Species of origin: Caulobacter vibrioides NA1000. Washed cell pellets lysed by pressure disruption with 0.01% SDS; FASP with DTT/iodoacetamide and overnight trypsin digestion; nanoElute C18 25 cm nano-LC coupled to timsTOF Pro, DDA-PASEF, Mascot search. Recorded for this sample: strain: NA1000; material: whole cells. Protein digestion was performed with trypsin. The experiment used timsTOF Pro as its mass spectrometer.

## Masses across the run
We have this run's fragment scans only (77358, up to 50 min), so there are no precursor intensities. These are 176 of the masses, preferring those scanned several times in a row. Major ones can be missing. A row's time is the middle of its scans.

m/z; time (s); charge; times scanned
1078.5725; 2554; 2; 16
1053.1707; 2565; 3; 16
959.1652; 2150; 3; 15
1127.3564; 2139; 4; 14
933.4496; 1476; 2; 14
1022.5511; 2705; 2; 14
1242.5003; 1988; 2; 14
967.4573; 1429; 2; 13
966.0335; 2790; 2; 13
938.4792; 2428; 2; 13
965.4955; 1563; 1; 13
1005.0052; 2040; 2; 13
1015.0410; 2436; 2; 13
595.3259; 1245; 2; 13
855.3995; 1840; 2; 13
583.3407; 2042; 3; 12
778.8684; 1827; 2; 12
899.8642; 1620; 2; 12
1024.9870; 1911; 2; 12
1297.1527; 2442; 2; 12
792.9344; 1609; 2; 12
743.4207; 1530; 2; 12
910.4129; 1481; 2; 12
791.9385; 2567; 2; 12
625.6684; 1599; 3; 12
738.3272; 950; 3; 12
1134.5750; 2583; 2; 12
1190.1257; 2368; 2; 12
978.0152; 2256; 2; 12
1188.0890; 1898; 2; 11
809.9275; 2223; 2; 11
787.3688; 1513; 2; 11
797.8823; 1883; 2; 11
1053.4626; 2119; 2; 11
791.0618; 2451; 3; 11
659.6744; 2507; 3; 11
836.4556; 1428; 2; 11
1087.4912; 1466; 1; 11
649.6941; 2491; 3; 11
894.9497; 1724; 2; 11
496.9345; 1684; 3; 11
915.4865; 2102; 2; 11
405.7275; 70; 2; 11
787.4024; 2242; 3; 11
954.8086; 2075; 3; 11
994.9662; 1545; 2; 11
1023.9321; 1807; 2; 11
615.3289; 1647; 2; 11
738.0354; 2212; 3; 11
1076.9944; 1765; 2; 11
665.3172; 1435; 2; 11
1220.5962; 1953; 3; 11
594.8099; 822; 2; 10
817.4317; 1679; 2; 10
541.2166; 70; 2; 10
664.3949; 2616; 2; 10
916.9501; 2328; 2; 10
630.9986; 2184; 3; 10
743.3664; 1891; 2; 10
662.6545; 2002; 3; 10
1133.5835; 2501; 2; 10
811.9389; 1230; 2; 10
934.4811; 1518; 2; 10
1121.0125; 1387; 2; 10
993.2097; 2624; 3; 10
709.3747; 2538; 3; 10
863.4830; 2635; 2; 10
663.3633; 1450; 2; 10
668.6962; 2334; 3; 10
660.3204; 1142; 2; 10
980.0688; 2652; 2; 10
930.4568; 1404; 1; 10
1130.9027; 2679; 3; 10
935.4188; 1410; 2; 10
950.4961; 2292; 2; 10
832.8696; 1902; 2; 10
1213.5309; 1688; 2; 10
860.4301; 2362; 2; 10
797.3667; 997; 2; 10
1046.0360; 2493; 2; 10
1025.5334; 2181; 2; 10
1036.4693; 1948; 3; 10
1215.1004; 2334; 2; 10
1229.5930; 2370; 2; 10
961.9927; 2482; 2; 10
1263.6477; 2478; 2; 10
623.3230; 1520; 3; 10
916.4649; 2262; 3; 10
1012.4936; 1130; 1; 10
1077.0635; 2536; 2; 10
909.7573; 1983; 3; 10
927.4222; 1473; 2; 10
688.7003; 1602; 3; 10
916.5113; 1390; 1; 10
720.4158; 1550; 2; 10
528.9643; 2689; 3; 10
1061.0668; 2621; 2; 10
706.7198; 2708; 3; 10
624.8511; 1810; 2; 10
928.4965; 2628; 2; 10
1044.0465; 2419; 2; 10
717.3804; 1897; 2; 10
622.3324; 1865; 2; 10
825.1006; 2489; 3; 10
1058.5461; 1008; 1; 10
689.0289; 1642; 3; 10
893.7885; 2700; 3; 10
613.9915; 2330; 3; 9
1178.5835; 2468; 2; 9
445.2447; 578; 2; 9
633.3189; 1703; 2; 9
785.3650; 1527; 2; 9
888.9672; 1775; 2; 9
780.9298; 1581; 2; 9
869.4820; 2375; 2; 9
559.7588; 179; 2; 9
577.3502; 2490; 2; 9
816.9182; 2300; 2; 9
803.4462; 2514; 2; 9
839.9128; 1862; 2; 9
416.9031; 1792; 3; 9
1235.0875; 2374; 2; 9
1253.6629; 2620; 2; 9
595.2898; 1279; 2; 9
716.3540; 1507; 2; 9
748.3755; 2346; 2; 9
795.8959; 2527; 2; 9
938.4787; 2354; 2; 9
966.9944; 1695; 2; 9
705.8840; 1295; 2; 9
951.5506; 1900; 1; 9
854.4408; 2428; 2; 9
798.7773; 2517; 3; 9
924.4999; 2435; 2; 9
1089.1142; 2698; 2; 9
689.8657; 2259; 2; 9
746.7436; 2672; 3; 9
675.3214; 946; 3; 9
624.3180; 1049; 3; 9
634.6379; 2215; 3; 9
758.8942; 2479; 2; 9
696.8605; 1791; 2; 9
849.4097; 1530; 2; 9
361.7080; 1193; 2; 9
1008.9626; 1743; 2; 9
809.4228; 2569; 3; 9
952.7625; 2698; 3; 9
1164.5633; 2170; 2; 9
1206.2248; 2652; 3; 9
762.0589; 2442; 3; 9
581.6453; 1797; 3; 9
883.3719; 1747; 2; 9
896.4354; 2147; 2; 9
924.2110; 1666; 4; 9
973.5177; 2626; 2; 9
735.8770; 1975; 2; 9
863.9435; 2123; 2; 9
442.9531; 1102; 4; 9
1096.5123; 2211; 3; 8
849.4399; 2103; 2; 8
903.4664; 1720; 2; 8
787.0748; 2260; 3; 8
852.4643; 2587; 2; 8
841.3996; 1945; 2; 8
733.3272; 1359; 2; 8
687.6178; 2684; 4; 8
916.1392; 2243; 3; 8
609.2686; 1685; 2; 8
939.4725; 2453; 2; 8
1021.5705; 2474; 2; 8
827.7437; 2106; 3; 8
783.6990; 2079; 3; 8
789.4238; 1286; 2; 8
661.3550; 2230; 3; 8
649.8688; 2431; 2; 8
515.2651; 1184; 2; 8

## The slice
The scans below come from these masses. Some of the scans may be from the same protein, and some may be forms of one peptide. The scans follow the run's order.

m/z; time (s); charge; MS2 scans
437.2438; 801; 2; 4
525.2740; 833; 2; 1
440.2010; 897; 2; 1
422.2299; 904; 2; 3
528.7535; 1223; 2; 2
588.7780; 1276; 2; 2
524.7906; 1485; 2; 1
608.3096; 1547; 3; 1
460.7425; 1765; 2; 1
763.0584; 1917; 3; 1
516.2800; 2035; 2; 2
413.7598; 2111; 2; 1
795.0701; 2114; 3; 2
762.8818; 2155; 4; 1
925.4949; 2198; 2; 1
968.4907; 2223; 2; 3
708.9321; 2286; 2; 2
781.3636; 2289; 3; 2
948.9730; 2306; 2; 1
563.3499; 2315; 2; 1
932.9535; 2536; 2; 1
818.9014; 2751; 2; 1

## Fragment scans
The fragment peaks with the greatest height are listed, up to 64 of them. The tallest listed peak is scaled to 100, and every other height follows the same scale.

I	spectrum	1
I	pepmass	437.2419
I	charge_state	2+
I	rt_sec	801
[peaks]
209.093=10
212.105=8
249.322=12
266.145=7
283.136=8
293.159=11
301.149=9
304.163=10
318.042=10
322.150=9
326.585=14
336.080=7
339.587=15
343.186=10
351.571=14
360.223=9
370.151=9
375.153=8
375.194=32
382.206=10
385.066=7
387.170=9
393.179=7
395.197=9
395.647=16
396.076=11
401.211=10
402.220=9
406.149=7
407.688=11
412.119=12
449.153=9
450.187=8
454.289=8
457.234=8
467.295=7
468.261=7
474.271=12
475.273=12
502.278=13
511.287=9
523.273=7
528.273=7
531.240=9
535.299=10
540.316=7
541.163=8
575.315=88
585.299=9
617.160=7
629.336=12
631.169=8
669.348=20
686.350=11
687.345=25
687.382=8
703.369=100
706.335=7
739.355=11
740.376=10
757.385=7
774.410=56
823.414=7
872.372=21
Matched peaks: 304.163 is y2; 375.194 is y3; 474.271 is y4; 575.315 is y5; 703.369 is y6; 774.410 is y7; 457.234 is y4-NH3; 686.350 is y6-NH3; 343.186 is y6-H2O^2; 757.385 is y7-NH3; 382.206 is b4-H2O; 301.149 is internal AQT
First choice: VAQTVAER (0.99)
Protein: Beta-glucosidase (CCNA_01832, A0A0H3C8A9)

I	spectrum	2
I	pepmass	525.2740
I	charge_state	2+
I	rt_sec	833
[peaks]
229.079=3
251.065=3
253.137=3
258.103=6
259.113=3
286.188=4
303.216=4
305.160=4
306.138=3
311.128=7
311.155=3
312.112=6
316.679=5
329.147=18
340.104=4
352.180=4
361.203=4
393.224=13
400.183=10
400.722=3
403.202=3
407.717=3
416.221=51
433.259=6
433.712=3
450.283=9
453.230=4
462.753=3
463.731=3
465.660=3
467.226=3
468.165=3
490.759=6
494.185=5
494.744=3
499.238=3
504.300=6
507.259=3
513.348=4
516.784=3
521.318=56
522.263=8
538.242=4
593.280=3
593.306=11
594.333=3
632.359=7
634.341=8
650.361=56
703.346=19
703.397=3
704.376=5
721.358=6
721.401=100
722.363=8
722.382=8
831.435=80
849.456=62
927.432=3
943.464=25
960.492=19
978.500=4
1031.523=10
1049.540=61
Matched peaks: 303.216 is y2; 450.283 is y3; 521.318 is y4; 650.361 is y5; 721.401 is y6; 361.203 is y6^2; 849.456 is y7; 978.500 is y8; 329.147 is b3; 400.183 is b4; 286.188 is y2-NH3; 433.259 is y3-NH3; 504.300 is y4-NH3; 632.359 is y5-H2O; 316.679 is y5-H2O^2; 703.397 is y6-H2O; 704.376 is y6-NH3; 960.492 is y8-H2O; 1049.540 is p
First choice: AEQAEAFRK (0.99)
Protein: UvrABC system protein B (uvrB, A0A0H3CCA9)

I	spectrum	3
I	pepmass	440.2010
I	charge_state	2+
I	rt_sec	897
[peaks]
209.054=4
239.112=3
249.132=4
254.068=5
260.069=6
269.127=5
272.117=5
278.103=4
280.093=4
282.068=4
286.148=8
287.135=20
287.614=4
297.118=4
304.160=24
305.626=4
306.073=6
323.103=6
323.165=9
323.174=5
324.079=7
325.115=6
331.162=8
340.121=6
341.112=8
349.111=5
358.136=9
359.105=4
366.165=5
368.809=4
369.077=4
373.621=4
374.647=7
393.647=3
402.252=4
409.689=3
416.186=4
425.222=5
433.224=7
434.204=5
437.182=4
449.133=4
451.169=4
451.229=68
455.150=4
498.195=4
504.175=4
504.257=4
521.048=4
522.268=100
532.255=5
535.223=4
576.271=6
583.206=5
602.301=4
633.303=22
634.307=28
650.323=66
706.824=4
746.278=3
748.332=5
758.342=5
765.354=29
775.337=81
Matched peaks: 304.160 is y2; 451.229 is y3; 522.268 is y4; 650.323 is y5; 765.354 is y6; 358.136 is b3; 286.148 is y2-H2O; 287.135 is y2-NH3; 433.224 is y3-H2O; 434.204 is y3-NH3; 504.257 is y4-H2O; 633.303 is y5-NH3; 748.332 is y6-NH3; 340.121 is b3-H2O; 341.112 is b3-NH3
First choice: NDQAFER (0.99)
Protein: UvrABC system protein B (uvrB, A0A0H3CCA9)

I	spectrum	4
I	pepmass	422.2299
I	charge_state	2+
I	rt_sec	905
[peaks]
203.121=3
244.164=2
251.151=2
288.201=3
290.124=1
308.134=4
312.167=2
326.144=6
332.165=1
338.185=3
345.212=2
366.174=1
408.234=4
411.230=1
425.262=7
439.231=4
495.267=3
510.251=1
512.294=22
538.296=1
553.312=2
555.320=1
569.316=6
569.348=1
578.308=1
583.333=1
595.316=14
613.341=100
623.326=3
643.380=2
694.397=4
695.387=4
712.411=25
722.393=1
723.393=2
Matched peaks: 288.201 is y2; 425.262 is y3; 512.294 is y4; 613.341 is y5; 712.411 is y6; 332.165 is b3; 408.234 is y3-NH3; 495.267 is y4-NH3; 694.397 is y6-H2O; 695.387 is y6-NH3; 203.121 is a2; 251.151 is internal HL; 308.134 is internal TSH-H2O; 326.144 is internal TSH; 338.185 is internal SHL; 439.231 is internal TSHL
First choice: MVTSHLR (0.99)
Protein: RNA polymerase sigma factor RpoH (rpoH, B8H3C3)

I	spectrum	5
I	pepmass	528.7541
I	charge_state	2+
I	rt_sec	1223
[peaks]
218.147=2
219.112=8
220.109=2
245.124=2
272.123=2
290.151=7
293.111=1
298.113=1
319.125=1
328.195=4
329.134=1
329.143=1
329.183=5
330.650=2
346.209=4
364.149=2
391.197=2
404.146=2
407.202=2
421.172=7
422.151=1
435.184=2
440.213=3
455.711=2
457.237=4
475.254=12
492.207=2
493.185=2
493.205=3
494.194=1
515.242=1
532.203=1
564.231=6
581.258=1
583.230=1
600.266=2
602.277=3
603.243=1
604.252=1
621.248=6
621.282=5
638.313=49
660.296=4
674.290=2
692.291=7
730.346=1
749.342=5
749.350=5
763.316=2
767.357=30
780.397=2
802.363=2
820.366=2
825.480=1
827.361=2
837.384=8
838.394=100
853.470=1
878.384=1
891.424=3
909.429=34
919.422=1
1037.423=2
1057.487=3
Matched peaks: 218.147 is y2; 346.209 is y3; 475.254 is y4; 638.313 is y5; 767.357 is y6; 838.394 is y7; 909.429 is y8; 219.112 is b2; 290.151 is b3; 328.195 is y3-H2O; 329.183 is y3-NH3; 457.237 is y4-H2O; 621.282 is y5-NH3; 749.350 is y6-H2O; 891.424 is y8-H2O; 272.123 is internal AAE; 293.111 is internal EY; 329.143 is internal EQA; 364.149 is internal AEY; 421.172 is internal YEQ; 435.184 is internal AAEY; 492.207 is internal YEQA
First choice: FAAEYEQAK (0.99)
Protein: Nitropropane dioxygenase/trans-enoyl-CoA reductase family protein (CCNA_02457, A0A0H3CC55)

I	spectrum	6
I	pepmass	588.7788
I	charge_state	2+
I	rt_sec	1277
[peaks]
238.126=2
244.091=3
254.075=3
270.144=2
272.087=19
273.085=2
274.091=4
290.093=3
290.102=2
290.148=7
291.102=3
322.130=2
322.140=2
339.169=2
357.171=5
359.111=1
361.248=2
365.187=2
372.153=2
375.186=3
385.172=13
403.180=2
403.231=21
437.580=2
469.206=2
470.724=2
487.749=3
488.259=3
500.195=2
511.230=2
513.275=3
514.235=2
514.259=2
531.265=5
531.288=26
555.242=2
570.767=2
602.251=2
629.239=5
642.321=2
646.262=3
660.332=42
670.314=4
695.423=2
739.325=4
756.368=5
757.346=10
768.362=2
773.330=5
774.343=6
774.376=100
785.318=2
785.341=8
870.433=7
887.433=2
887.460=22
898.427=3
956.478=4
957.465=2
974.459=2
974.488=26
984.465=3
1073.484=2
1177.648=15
Matched peaks: 290.148 is y2; 403.231 is y3; 531.288 is y4; 660.332 is y5; 774.376 is y6; 887.460 is y7; 974.488 is y8; 487.749 is y8^2; 531.265 is y9^2; 290.102 is b3; 403.180 is b4; 646.262 is b6; 513.275 is y4-H2O; 514.259 is y4-NH3; 642.321 is y5-H2O; 756.368 is y6-H2O; 757.346 is y6-NH3; 870.433 is y7-NH3; 956.478 is y8-H2O; 957.465 is y8-NH3; 272.087 is b3-H2O; 385.172 is b4-H2O; 500.195 is b5-NH3; 629.239 is b6-NH3; 375.186 is a4; 244.091 is internal NE; 372.153 is internal NEQ
First choice: DSSINEQIDR (0.99)
Protein: UvrABC system protein B (uvrB, A0A0H3CCA9)

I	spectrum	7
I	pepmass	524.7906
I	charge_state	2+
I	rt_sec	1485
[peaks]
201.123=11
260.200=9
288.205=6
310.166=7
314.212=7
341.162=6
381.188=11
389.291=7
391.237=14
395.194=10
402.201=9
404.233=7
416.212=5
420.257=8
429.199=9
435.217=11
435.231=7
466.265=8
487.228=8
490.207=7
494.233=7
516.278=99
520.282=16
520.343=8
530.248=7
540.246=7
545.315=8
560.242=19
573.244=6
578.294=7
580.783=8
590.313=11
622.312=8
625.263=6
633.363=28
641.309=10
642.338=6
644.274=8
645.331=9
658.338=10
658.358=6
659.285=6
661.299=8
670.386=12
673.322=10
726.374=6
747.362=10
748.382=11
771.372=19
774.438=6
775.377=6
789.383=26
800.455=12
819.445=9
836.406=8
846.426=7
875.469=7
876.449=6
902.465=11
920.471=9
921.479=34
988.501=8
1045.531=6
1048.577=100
Matched peaks: 260.200 is y2; 391.237 is y3; 520.282 is y4; 633.363 is y5; 748.382 is y6; 920.471 is y8; 416.212 is b4; 658.338 is b6; 789.383 is b7; 395.194 is b7^2; 902.465 is b8; 641.309 is b6-NH3; 771.372 is b7-H2O; 516.278 is p-NH3^2; 1048.577 is p; 429.199 is internal ADLE
First choice: KTADLEMIK (0.99)
Protein: UvrABC system protein B (uvrB, A0A0H3CCA9)

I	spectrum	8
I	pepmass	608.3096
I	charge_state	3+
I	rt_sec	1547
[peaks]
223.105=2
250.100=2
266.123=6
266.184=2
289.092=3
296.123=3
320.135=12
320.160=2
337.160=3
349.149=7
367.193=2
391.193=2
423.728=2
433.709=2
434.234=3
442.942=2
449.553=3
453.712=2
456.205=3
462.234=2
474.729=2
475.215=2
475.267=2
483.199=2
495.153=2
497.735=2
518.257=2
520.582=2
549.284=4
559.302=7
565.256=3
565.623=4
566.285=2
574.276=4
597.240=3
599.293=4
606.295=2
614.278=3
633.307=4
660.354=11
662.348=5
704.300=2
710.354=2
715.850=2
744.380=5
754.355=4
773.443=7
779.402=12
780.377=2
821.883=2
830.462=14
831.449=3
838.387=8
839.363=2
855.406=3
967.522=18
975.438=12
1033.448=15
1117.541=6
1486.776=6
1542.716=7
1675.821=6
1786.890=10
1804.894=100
Matched peaks: 559.302 is y5; 660.354 is y6; 773.443 is y7; 830.462 is y8; 967.522 is y9; 662.348 is y12^2; 1486.776 is y13; 779.402 is y14^2; 565.623 is y15^3; 266.123 is b2; 337.160 is b3; 614.278 is b5; 475.267 is y9-H2O^2; 320.135 is b3-NH3; 483.199 is b4-NH3; 597.240 is b5-NH3; 838.387 is b7-H2O; 839.363 is b7-NH3; 975.438 is b8-H2O; 1033.448 is b9-NH3; 780.377 is b14-H2O^2; 349.149 is internal AYN; 462.234 is internal AYNL
First choice: QHAYNLEHGITPESVK (0.99)
Protein: UvrABC system protein B (uvrB, A0A0H3CCA9)

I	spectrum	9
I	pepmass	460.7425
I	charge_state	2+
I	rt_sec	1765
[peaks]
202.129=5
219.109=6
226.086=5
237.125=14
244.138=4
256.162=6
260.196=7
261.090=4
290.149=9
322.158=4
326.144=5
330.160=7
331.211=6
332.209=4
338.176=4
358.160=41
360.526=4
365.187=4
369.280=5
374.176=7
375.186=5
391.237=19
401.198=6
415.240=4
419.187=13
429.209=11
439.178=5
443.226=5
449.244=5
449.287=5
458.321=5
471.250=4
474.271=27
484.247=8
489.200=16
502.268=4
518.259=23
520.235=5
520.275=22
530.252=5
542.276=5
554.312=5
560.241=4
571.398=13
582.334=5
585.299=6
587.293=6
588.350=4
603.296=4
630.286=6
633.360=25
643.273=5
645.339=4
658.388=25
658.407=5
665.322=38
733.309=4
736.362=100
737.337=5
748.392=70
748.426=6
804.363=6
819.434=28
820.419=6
Compared with scan 7, this peptide measures about 128.10 Da lighter. The peaks in common include that scan's y2, y3, y4, y5 and y6. Shifted by that mass: that scan's b6 to 530.252 (b5 here).
Matched peaks: 260.196 is y2; 391.237 is y3; 520.275 is y4; 633.360 is y5; 748.392 is y6; 819.434 is y7; 401.198 is b4; 530.252 is b5; 502.268 is y4-H2O; 643.273 is b6-H2O; 358.160 is internal DLE; 374.176 is internal LEM; 489.200 is internal DLEM
First choice: TADLEMIK (0.99)
Protein: UvrABC system protein B (uvrB, A0A0H3CCA9)

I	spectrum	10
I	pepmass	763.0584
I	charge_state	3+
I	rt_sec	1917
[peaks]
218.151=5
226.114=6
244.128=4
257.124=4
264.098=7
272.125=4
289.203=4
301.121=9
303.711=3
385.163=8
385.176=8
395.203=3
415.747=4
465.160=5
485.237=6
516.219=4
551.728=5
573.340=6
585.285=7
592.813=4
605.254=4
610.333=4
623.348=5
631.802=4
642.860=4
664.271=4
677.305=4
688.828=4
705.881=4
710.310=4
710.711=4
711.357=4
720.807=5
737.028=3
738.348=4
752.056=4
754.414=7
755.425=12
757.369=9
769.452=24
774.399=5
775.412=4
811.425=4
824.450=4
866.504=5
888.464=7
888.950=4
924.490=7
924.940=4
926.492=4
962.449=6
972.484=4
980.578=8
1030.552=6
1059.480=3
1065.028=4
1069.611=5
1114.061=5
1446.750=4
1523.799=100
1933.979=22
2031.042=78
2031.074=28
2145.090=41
Matched peaks: 218.151 is y2; 573.340 is y7; 769.452 is y9; 1069.611 is y12; 592.813 is y13^2; 1446.750 is y15; 774.399 is y16^2; 888.464 is y18^2; 1933.979 is y20; 2031.042 is y21; 2145.090 is y22; 257.124 is b3; 757.369 is p-NH3^3; 272.125 is internal VDG; 585.285 is internal PSAEVT
First choice: AANPSAEVTYVDGKDPVAAAAAAK (0.90)
Protein: Beta-glucosidase (CCNA_01832, A0A0H3C8A9)

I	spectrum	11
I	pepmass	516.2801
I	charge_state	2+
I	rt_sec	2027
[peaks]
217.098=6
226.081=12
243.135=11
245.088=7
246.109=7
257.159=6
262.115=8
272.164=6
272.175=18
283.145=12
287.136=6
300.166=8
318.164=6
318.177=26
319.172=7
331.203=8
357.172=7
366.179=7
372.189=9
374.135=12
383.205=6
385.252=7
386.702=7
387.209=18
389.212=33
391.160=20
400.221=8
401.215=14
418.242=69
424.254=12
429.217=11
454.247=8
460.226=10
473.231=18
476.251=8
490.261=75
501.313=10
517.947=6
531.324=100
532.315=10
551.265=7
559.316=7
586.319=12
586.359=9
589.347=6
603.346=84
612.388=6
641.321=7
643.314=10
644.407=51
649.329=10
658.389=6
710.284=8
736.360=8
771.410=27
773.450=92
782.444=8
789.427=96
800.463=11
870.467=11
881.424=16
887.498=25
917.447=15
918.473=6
Matched peaks: 318.177 is y3; 389.212 is y4; 490.261 is y5; 603.346 is y6; 789.427 is y7; 918.473 is y8; 243.135 is b2; 429.217 is b3; 300.166 is y3-H2O; 372.189 is y4-NH3; 473.231 is y5-NH3; 586.319 is y6-NH3; 771.410 is y7-H2O; 386.702 is y7-NH3^2; 401.215 is a3; 287.136 is internal TAN; 400.221 is internal LTAN
First choice: LEWLTANGK (0.99)
Protein: UvrABC system protein B (uvrB, A0A0H3CCA9)

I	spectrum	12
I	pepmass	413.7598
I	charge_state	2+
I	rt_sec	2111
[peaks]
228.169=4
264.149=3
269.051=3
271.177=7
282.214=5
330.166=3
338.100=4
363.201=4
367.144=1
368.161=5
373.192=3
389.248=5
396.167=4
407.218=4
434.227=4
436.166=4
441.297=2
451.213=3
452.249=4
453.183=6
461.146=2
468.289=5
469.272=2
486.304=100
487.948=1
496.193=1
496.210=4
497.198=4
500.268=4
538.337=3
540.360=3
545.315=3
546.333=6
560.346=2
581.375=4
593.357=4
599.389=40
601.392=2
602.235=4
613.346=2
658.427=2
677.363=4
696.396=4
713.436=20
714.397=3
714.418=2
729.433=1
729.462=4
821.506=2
Matched peaks: 389.248 is y3; 486.304 is y4; 599.389 is y5; 713.436 is y6; 271.177 is y2-NH3; 468.289 is y4-H2O; 469.272 is y4-NH3; 581.375 is y5-H2O; 696.396 is y6-NH3
First choice: LNIPTLR (0.90)
Protein: Beta-glucosidase (CCNA_01832, A0A0H3C8A9)

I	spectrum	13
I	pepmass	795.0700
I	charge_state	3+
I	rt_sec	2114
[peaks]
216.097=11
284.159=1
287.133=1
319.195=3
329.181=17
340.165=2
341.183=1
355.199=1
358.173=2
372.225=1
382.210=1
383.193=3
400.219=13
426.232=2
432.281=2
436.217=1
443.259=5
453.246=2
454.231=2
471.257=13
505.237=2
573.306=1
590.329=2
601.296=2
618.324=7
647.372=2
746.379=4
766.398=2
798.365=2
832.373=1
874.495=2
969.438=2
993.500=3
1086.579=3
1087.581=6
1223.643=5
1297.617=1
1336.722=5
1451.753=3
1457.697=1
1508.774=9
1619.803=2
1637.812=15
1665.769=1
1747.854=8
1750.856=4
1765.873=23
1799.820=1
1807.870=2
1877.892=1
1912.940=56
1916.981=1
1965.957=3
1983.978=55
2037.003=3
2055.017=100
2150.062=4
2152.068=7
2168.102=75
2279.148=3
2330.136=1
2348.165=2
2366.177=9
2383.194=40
Matched peaks: 319.195 is y3; 432.281 is y4; 647.372 is y6; 874.495 is y8; 1086.579 is y10; 1223.643 is y11; 1336.722 is y12; 1451.753 is y13; 1508.774 is y14; 1637.812 is y15; 1765.873 is y16; 1912.940 is y17; 1983.978 is y18; 2055.017 is y19; 2168.102 is y20; 216.097 is b2; 329.181 is b3; 400.219 is b4; 471.257 is b5; 618.324 is b6; 746.379 is b7; 1297.617 is b12; 1619.803 is y15-H2O; 1747.854 is y16-H2O; 1965.957 is y18-H2O; 2037.003 is y19-H2O; 2279.148 is y21-NH3; 382.210 is b4-H2O; 383.193 is b4-NH3; 453.246 is b5-H2O; 454.231 is b5-NH3; 601.296 is b6-NH3; 372.225 is a4; 443.259 is a5; 590.329 is a6; 2383.194 is p
First choice: SQIAAFQEGDLHPDQVSQIATK (0.99)
Protein: RNA polymerase sigma factor RpoH (rpoH, B8H3C3)

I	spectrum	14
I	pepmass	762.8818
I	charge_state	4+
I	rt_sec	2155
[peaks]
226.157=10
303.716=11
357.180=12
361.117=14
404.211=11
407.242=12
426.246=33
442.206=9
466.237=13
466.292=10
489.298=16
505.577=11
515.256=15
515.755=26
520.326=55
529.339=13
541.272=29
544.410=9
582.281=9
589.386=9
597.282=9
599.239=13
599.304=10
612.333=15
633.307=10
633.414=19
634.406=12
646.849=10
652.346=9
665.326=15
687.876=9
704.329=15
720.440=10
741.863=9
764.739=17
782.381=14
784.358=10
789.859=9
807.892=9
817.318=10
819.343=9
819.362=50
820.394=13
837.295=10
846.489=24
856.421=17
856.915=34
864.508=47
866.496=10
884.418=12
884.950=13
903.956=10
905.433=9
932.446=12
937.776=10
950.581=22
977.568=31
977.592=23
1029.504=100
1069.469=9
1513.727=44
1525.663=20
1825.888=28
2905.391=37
Matched peaks: 426.246 is y4; 541.272 is y5; 704.329 is y6; 819.362 is y7; 932.446 is y8; 1029.504 is y9; 515.256 is y9^2; 1513.727 is y14; 807.892 is y15^2; 856.421 is y16^2; 1825.888 is y17; 520.326 is b5; 633.414 is b6; 720.440 is b7; 864.508 is b9; 977.568 is b10; 489.298 is b10^2; 612.333 is b12^2; 846.489 is b9-H2O; 357.180 is internal PTSA; 361.117 is internal MDN; 407.242 is internal LHGV; 856.915 is y16^2 isotope
First choice: ILHGVISSGLMDNPTPTSAQPIDYDAHAK (0.99)
Protein: Beta-glucosidase (CCNA_01832, A0A0H3C8A9)

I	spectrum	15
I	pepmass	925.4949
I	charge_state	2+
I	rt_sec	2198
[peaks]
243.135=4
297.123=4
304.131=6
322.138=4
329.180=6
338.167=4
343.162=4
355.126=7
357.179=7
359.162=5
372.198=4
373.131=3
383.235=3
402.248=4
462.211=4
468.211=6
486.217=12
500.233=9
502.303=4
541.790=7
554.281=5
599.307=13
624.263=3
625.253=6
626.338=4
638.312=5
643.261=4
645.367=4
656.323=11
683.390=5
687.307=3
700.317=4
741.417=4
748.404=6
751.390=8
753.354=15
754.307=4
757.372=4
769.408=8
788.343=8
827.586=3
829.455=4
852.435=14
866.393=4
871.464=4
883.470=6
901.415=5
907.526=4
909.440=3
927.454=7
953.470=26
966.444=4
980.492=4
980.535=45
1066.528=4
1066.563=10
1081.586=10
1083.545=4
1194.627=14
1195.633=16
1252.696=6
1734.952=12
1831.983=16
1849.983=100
Matched peaks: 402.248 is y3; 626.338 is y5; 883.470 is y8; 980.535 is y9; 1081.586 is y10; 1734.952 is y17; 357.179 is b4; 486.217 is b5; 599.307 is b6; 656.323 is b7; 769.408 is b8; 468.211 is b5-H2O; 638.312 is b7-H2O; 751.390 is b8-H2O; 852.435 is b9-H2O; 329.180 is a4; 741.417 is a8; 1849.983 is p
First choice: DAGLELGLTPSAVSHQVR (0.99)
Protein: PBP2-family ligand-binding transcriptional regulator (CCNA_02647, A0A0H3CB49)

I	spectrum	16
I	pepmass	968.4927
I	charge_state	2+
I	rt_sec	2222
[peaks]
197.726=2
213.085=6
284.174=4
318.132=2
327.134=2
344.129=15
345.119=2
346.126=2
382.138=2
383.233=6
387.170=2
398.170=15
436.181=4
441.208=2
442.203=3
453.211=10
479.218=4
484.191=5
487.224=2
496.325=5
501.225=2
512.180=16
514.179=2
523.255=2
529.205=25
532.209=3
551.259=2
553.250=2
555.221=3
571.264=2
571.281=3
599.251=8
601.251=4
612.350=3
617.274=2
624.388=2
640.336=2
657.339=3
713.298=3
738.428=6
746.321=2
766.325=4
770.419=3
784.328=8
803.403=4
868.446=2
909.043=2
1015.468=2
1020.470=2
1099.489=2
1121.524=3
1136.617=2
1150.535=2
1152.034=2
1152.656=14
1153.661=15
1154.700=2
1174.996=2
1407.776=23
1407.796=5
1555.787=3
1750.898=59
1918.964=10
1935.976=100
Matched peaks: 284.174 is y2; 383.233 is y3; 496.325 is y4; 624.388 is y5; 738.428 is y6; 1152.656 is y10; 612.350 is y11^2; 1407.776 is y13; 1750.898 is y16; 398.170 is b4; 529.205 is b5; 713.298 is b7; 784.328 is b8; 1099.489 is b11; 512.180 is b5-NH3; 766.325 is b8-H2O; 1935.976 is p; 344.129 is internal PDM; 387.170 is internal MPSA; 599.251 is internal PDMPSA; 657.339 is internal PFAVNQ; 1153.661 is y10 isotope
First choice: ANPDMPSAPFAVNQIVHK (0.99)
Protein: Nitropropane dioxygenase/trans-enoyl-CoA reductase family protein (CCNA_02457, A0A0H3CC55)

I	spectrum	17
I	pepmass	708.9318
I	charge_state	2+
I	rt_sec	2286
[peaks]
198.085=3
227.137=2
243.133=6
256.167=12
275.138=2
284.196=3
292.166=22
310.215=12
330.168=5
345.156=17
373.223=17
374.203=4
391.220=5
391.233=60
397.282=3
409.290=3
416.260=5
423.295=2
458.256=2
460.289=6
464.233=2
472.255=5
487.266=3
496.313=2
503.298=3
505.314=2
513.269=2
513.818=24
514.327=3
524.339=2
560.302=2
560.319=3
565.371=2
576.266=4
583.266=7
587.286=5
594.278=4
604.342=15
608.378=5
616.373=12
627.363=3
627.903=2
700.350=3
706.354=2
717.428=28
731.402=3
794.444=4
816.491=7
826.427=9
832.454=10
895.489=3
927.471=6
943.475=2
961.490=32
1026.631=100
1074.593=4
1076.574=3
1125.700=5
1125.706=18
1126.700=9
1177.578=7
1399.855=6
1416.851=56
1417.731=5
Matched peaks: 416.260 is y4; 503.298 is y5; 604.342 is y6; 717.428 is y7; 816.491 is y8; 1026.631 is y10; 513.818 is y10^2; 1125.700 is y11; 292.166 is b2; 391.233 is b3; 275.138 is b2-NH3; 373.223 is b3-H2O; 374.203 is b3-NH3; 1416.851 is p; 310.215 is internal VPL; 423.295 is internal PLVI
First choice: YKVPLVITSLGAR (0.99)
Protein: Nitropropane dioxygenase/trans-enoyl-CoA reductase family protein (CCNA_02457, A0A0H3CC55)

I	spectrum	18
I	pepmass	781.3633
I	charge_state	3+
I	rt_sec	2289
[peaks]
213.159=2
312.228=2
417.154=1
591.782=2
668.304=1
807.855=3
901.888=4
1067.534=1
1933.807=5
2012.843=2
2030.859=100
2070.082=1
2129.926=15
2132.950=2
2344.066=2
Matched peaks: 1067.534 is y9; 591.782 is y10^2; 807.855 is y14^2; 901.888 is y16^2; 1933.807 is y17; 2030.859 is y18; 2129.926 is y19; 213.159 is b2; 312.228 is b3; 2012.843 is y18-H2O
First choice: VLVPMGMSETDDRPFSGDNFK (0.90)
Protein: UvrABC system protein B (uvrB, A0A0H3CCA9)

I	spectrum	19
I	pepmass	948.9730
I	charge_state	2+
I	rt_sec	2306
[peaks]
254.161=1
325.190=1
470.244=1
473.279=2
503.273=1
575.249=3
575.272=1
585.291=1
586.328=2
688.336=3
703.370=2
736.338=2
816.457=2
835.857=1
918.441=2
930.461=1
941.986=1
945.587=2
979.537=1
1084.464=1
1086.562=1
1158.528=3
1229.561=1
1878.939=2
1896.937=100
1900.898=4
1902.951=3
Matched peaks: 473.279 is y4; 703.370 is y6; 816.457 is y7; 979.537 is y8; 575.249 is b5; 688.336 is b6; 918.441 is b8; 585.291 is y5-NH3; 1896.937 is p
First choice: KMAEDLTEYLTEQGIR (0.90)
Protein: UvrABC system protein B (uvrB, A0A0H3CCA9)

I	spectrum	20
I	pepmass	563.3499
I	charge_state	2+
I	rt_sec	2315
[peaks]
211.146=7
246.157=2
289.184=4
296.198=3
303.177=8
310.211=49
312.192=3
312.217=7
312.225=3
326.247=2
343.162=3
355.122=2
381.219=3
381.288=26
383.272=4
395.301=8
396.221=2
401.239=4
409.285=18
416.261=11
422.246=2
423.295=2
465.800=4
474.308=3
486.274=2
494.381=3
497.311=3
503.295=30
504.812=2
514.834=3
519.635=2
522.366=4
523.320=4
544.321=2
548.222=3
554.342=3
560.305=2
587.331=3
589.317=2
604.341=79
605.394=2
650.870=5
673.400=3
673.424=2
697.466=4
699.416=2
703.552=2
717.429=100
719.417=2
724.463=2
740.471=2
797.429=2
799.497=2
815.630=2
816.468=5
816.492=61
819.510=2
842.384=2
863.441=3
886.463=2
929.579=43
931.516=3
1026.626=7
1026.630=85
Against scan 17, this peptide measures about 291.16 Da lighter. The peaks in common include that scan's y4, y5, y6, y7, y8 and y10.
Matched peaks: 246.157 is y2; 303.177 is y3; 416.261 is y4; 503.295 is y5; 604.341 is y6; 717.429 is y7; 816.492 is y8; 929.579 is y9; 1026.630 is y10; 310.211 is b3; 409.285 is b4; 522.366 is b5; 699.416 is y7-H2O; 504.812 is y10-H2O^2; 381.288 is a4; 554.342 is p-H2O^2; 211.146 is internal PL; 401.239 is internal VITS; 423.295 is internal PLVI
First choice: VPLVITSLGAR (0.90)
Protein: Nitropropane dioxygenase/trans-enoyl-CoA reductase family protein (CCNA_02457, A0A0H3CC55)

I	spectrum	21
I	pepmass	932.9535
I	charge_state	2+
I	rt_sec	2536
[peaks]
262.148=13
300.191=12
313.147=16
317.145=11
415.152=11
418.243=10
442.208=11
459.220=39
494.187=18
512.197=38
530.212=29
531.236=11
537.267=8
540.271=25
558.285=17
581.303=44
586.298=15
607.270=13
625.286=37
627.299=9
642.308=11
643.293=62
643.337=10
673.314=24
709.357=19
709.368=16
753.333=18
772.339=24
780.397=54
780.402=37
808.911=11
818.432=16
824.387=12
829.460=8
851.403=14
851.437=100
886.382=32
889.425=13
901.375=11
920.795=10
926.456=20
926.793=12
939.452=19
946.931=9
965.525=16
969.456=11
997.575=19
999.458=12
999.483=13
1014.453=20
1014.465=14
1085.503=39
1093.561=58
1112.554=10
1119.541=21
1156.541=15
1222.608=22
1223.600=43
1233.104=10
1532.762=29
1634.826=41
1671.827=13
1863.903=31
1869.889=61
Matched peaks: 262.148 is y2; 418.243 is y4; 581.303 is y5; 709.368 is y6; 780.402 is y7; 851.437 is y8; 1093.561 is y10; 1222.608 is y11; 1634.826 is y15; 530.212 is b5; 643.293 is b6; 772.339 is b7; 901.375 is b8; 1014.465 is b9; 1085.503 is b10; 1156.541 is b11; 808.911 is y15-H2O^2; 512.197 is b5-H2O; 625.286 is b6-H2O
First choice: DDPTTLEELAAQYGVSR (0.99)
Protein: RNA polymerase sigma factor RpoH (rpoH, B8H3C3)

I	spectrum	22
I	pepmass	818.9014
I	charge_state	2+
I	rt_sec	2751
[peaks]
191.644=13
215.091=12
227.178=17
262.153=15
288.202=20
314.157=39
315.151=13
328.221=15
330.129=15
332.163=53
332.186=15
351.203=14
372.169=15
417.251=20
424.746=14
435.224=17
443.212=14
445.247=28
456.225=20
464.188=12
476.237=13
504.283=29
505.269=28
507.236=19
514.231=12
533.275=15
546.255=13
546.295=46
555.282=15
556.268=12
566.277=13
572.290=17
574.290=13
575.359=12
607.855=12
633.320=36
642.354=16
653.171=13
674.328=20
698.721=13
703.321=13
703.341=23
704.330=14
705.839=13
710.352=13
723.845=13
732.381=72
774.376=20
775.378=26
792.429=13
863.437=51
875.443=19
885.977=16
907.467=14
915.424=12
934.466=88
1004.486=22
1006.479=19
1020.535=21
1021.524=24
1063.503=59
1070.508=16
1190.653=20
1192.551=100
Matched peaks: 504.283 is y4; 633.320 is y5; 732.381 is y6; 863.437 is y7; 934.466 is y8; 1063.503 is y9; 1192.551 is y10; 332.163 is b3; 445.247 is b4; 574.290 is b5; 703.341 is b6; 774.376 is b7; 1004.486 is b9; 314.157 is b3-H2O; 417.251 is a4; 546.295 is a5; 227.178 is internal LL; 330.129 is internal EEA; 443.212 is internal LEEA
First choice: MSLLEEAMVELTDR (0.99)
Protein: RNA polymerase sigma factor RpoH (rpoH, B8H3C3)

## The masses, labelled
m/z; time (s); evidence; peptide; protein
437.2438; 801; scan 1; VAQTVAER; Beta-glucosidase (A0A0H3C8A9)
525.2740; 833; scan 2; AEQAEAFRK; uvrB
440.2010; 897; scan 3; NDQAFER; uvrB
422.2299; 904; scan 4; MVTSHLR; rpoH
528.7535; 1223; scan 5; FAAEYEQAK; Nitropropane dioxygenase/trans-enoyl-CoA reductase family protein (A0A0H3CC55)
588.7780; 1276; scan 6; DSSINEQIDR; uvrB
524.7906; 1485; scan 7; KTADLEMIK; uvrB
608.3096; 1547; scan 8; QHAYNLEHGITPESVK; uvrB
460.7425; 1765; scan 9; TADLEMIK; uvrB
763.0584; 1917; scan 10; AANPSAEVTYVDGKDPVAAAAAAK; Beta-glucosidase (A0A0H3C8A9)
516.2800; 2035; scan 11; LEWLTANGK; uvrB
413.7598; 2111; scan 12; LNIPTLR; Beta-glucosidase (A0A0H3C8A9)
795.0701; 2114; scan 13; SQIAAFQEGDLHPDQVSQIATK; rpoH
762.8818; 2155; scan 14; ILHGVISSGLMDNPTPTSAQPIDYDAHAK; Beta-glucosidase (A0A0H3C8A9)
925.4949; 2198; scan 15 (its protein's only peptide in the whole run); DAGLELGLTPSAVSHQVR; PBP2-family ligand-binding transcriptional regulator (A0A0H3CB49) (rests on one peptide)
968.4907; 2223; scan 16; ANPDMPSAPFAVNQIVHK; Nitropropane dioxygenase/trans-enoyl-CoA reductase family protein (A0A0H3CC55)
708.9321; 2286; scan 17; YKVPLVITSLGAR; Nitropropane dioxygenase/trans-enoyl-CoA reductase family protein (A0A0H3CC55)
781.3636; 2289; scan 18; VLVPMGMSETDDRPFSGDNFK; uvrB
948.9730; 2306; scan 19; KMAEDLTEYLTEQGIR; uvrB
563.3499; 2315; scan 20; VPLVITSLGAR; Nitropropane dioxygenase/trans-enoyl-CoA reductase family protein (A0A0H3CC55)
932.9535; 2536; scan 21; DDPTTLEELAAQYGVSR; rpoH
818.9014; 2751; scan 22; MSLLEEAMVELTDR; rpoH

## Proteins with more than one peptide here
- Scans 1, 10, 12 and 14: 4 peptides of Beta-glucosidase (CCNA_01832, A0A0H3C8A9). These scans cover residues 101-107, 345-381 and 458-481 of its 762 residues.
- Scans 2, 3, 6, 7, 8, 9, 11, 18 and 19: 9 peptides of UvrABC system protein B (uvrB, A0A0H3CCA9). These scans cover residues 154-163, 226-232, 276-284, 313-321, 503-518, 621-636, 653-673 and 738-746 of its 749 residues.
- Scans 4, 13, 21 and 22: 4 peptides of RNA polymerase sigma factor RpoH (rpoH, B8H3C3). These scans cover residues 52-58, 143-164, 224-237 and 249-265 of its 295 residues.
- Scans 5, 16, 17 and 20: 4 peptides of Nitropropane dioxygenase/trans-enoyl-CoA reductase family protein (CCNA_02457, A0A0H3CC55). These scans cover residues 69-86, 101-113 and 307-315 of its 335 residues.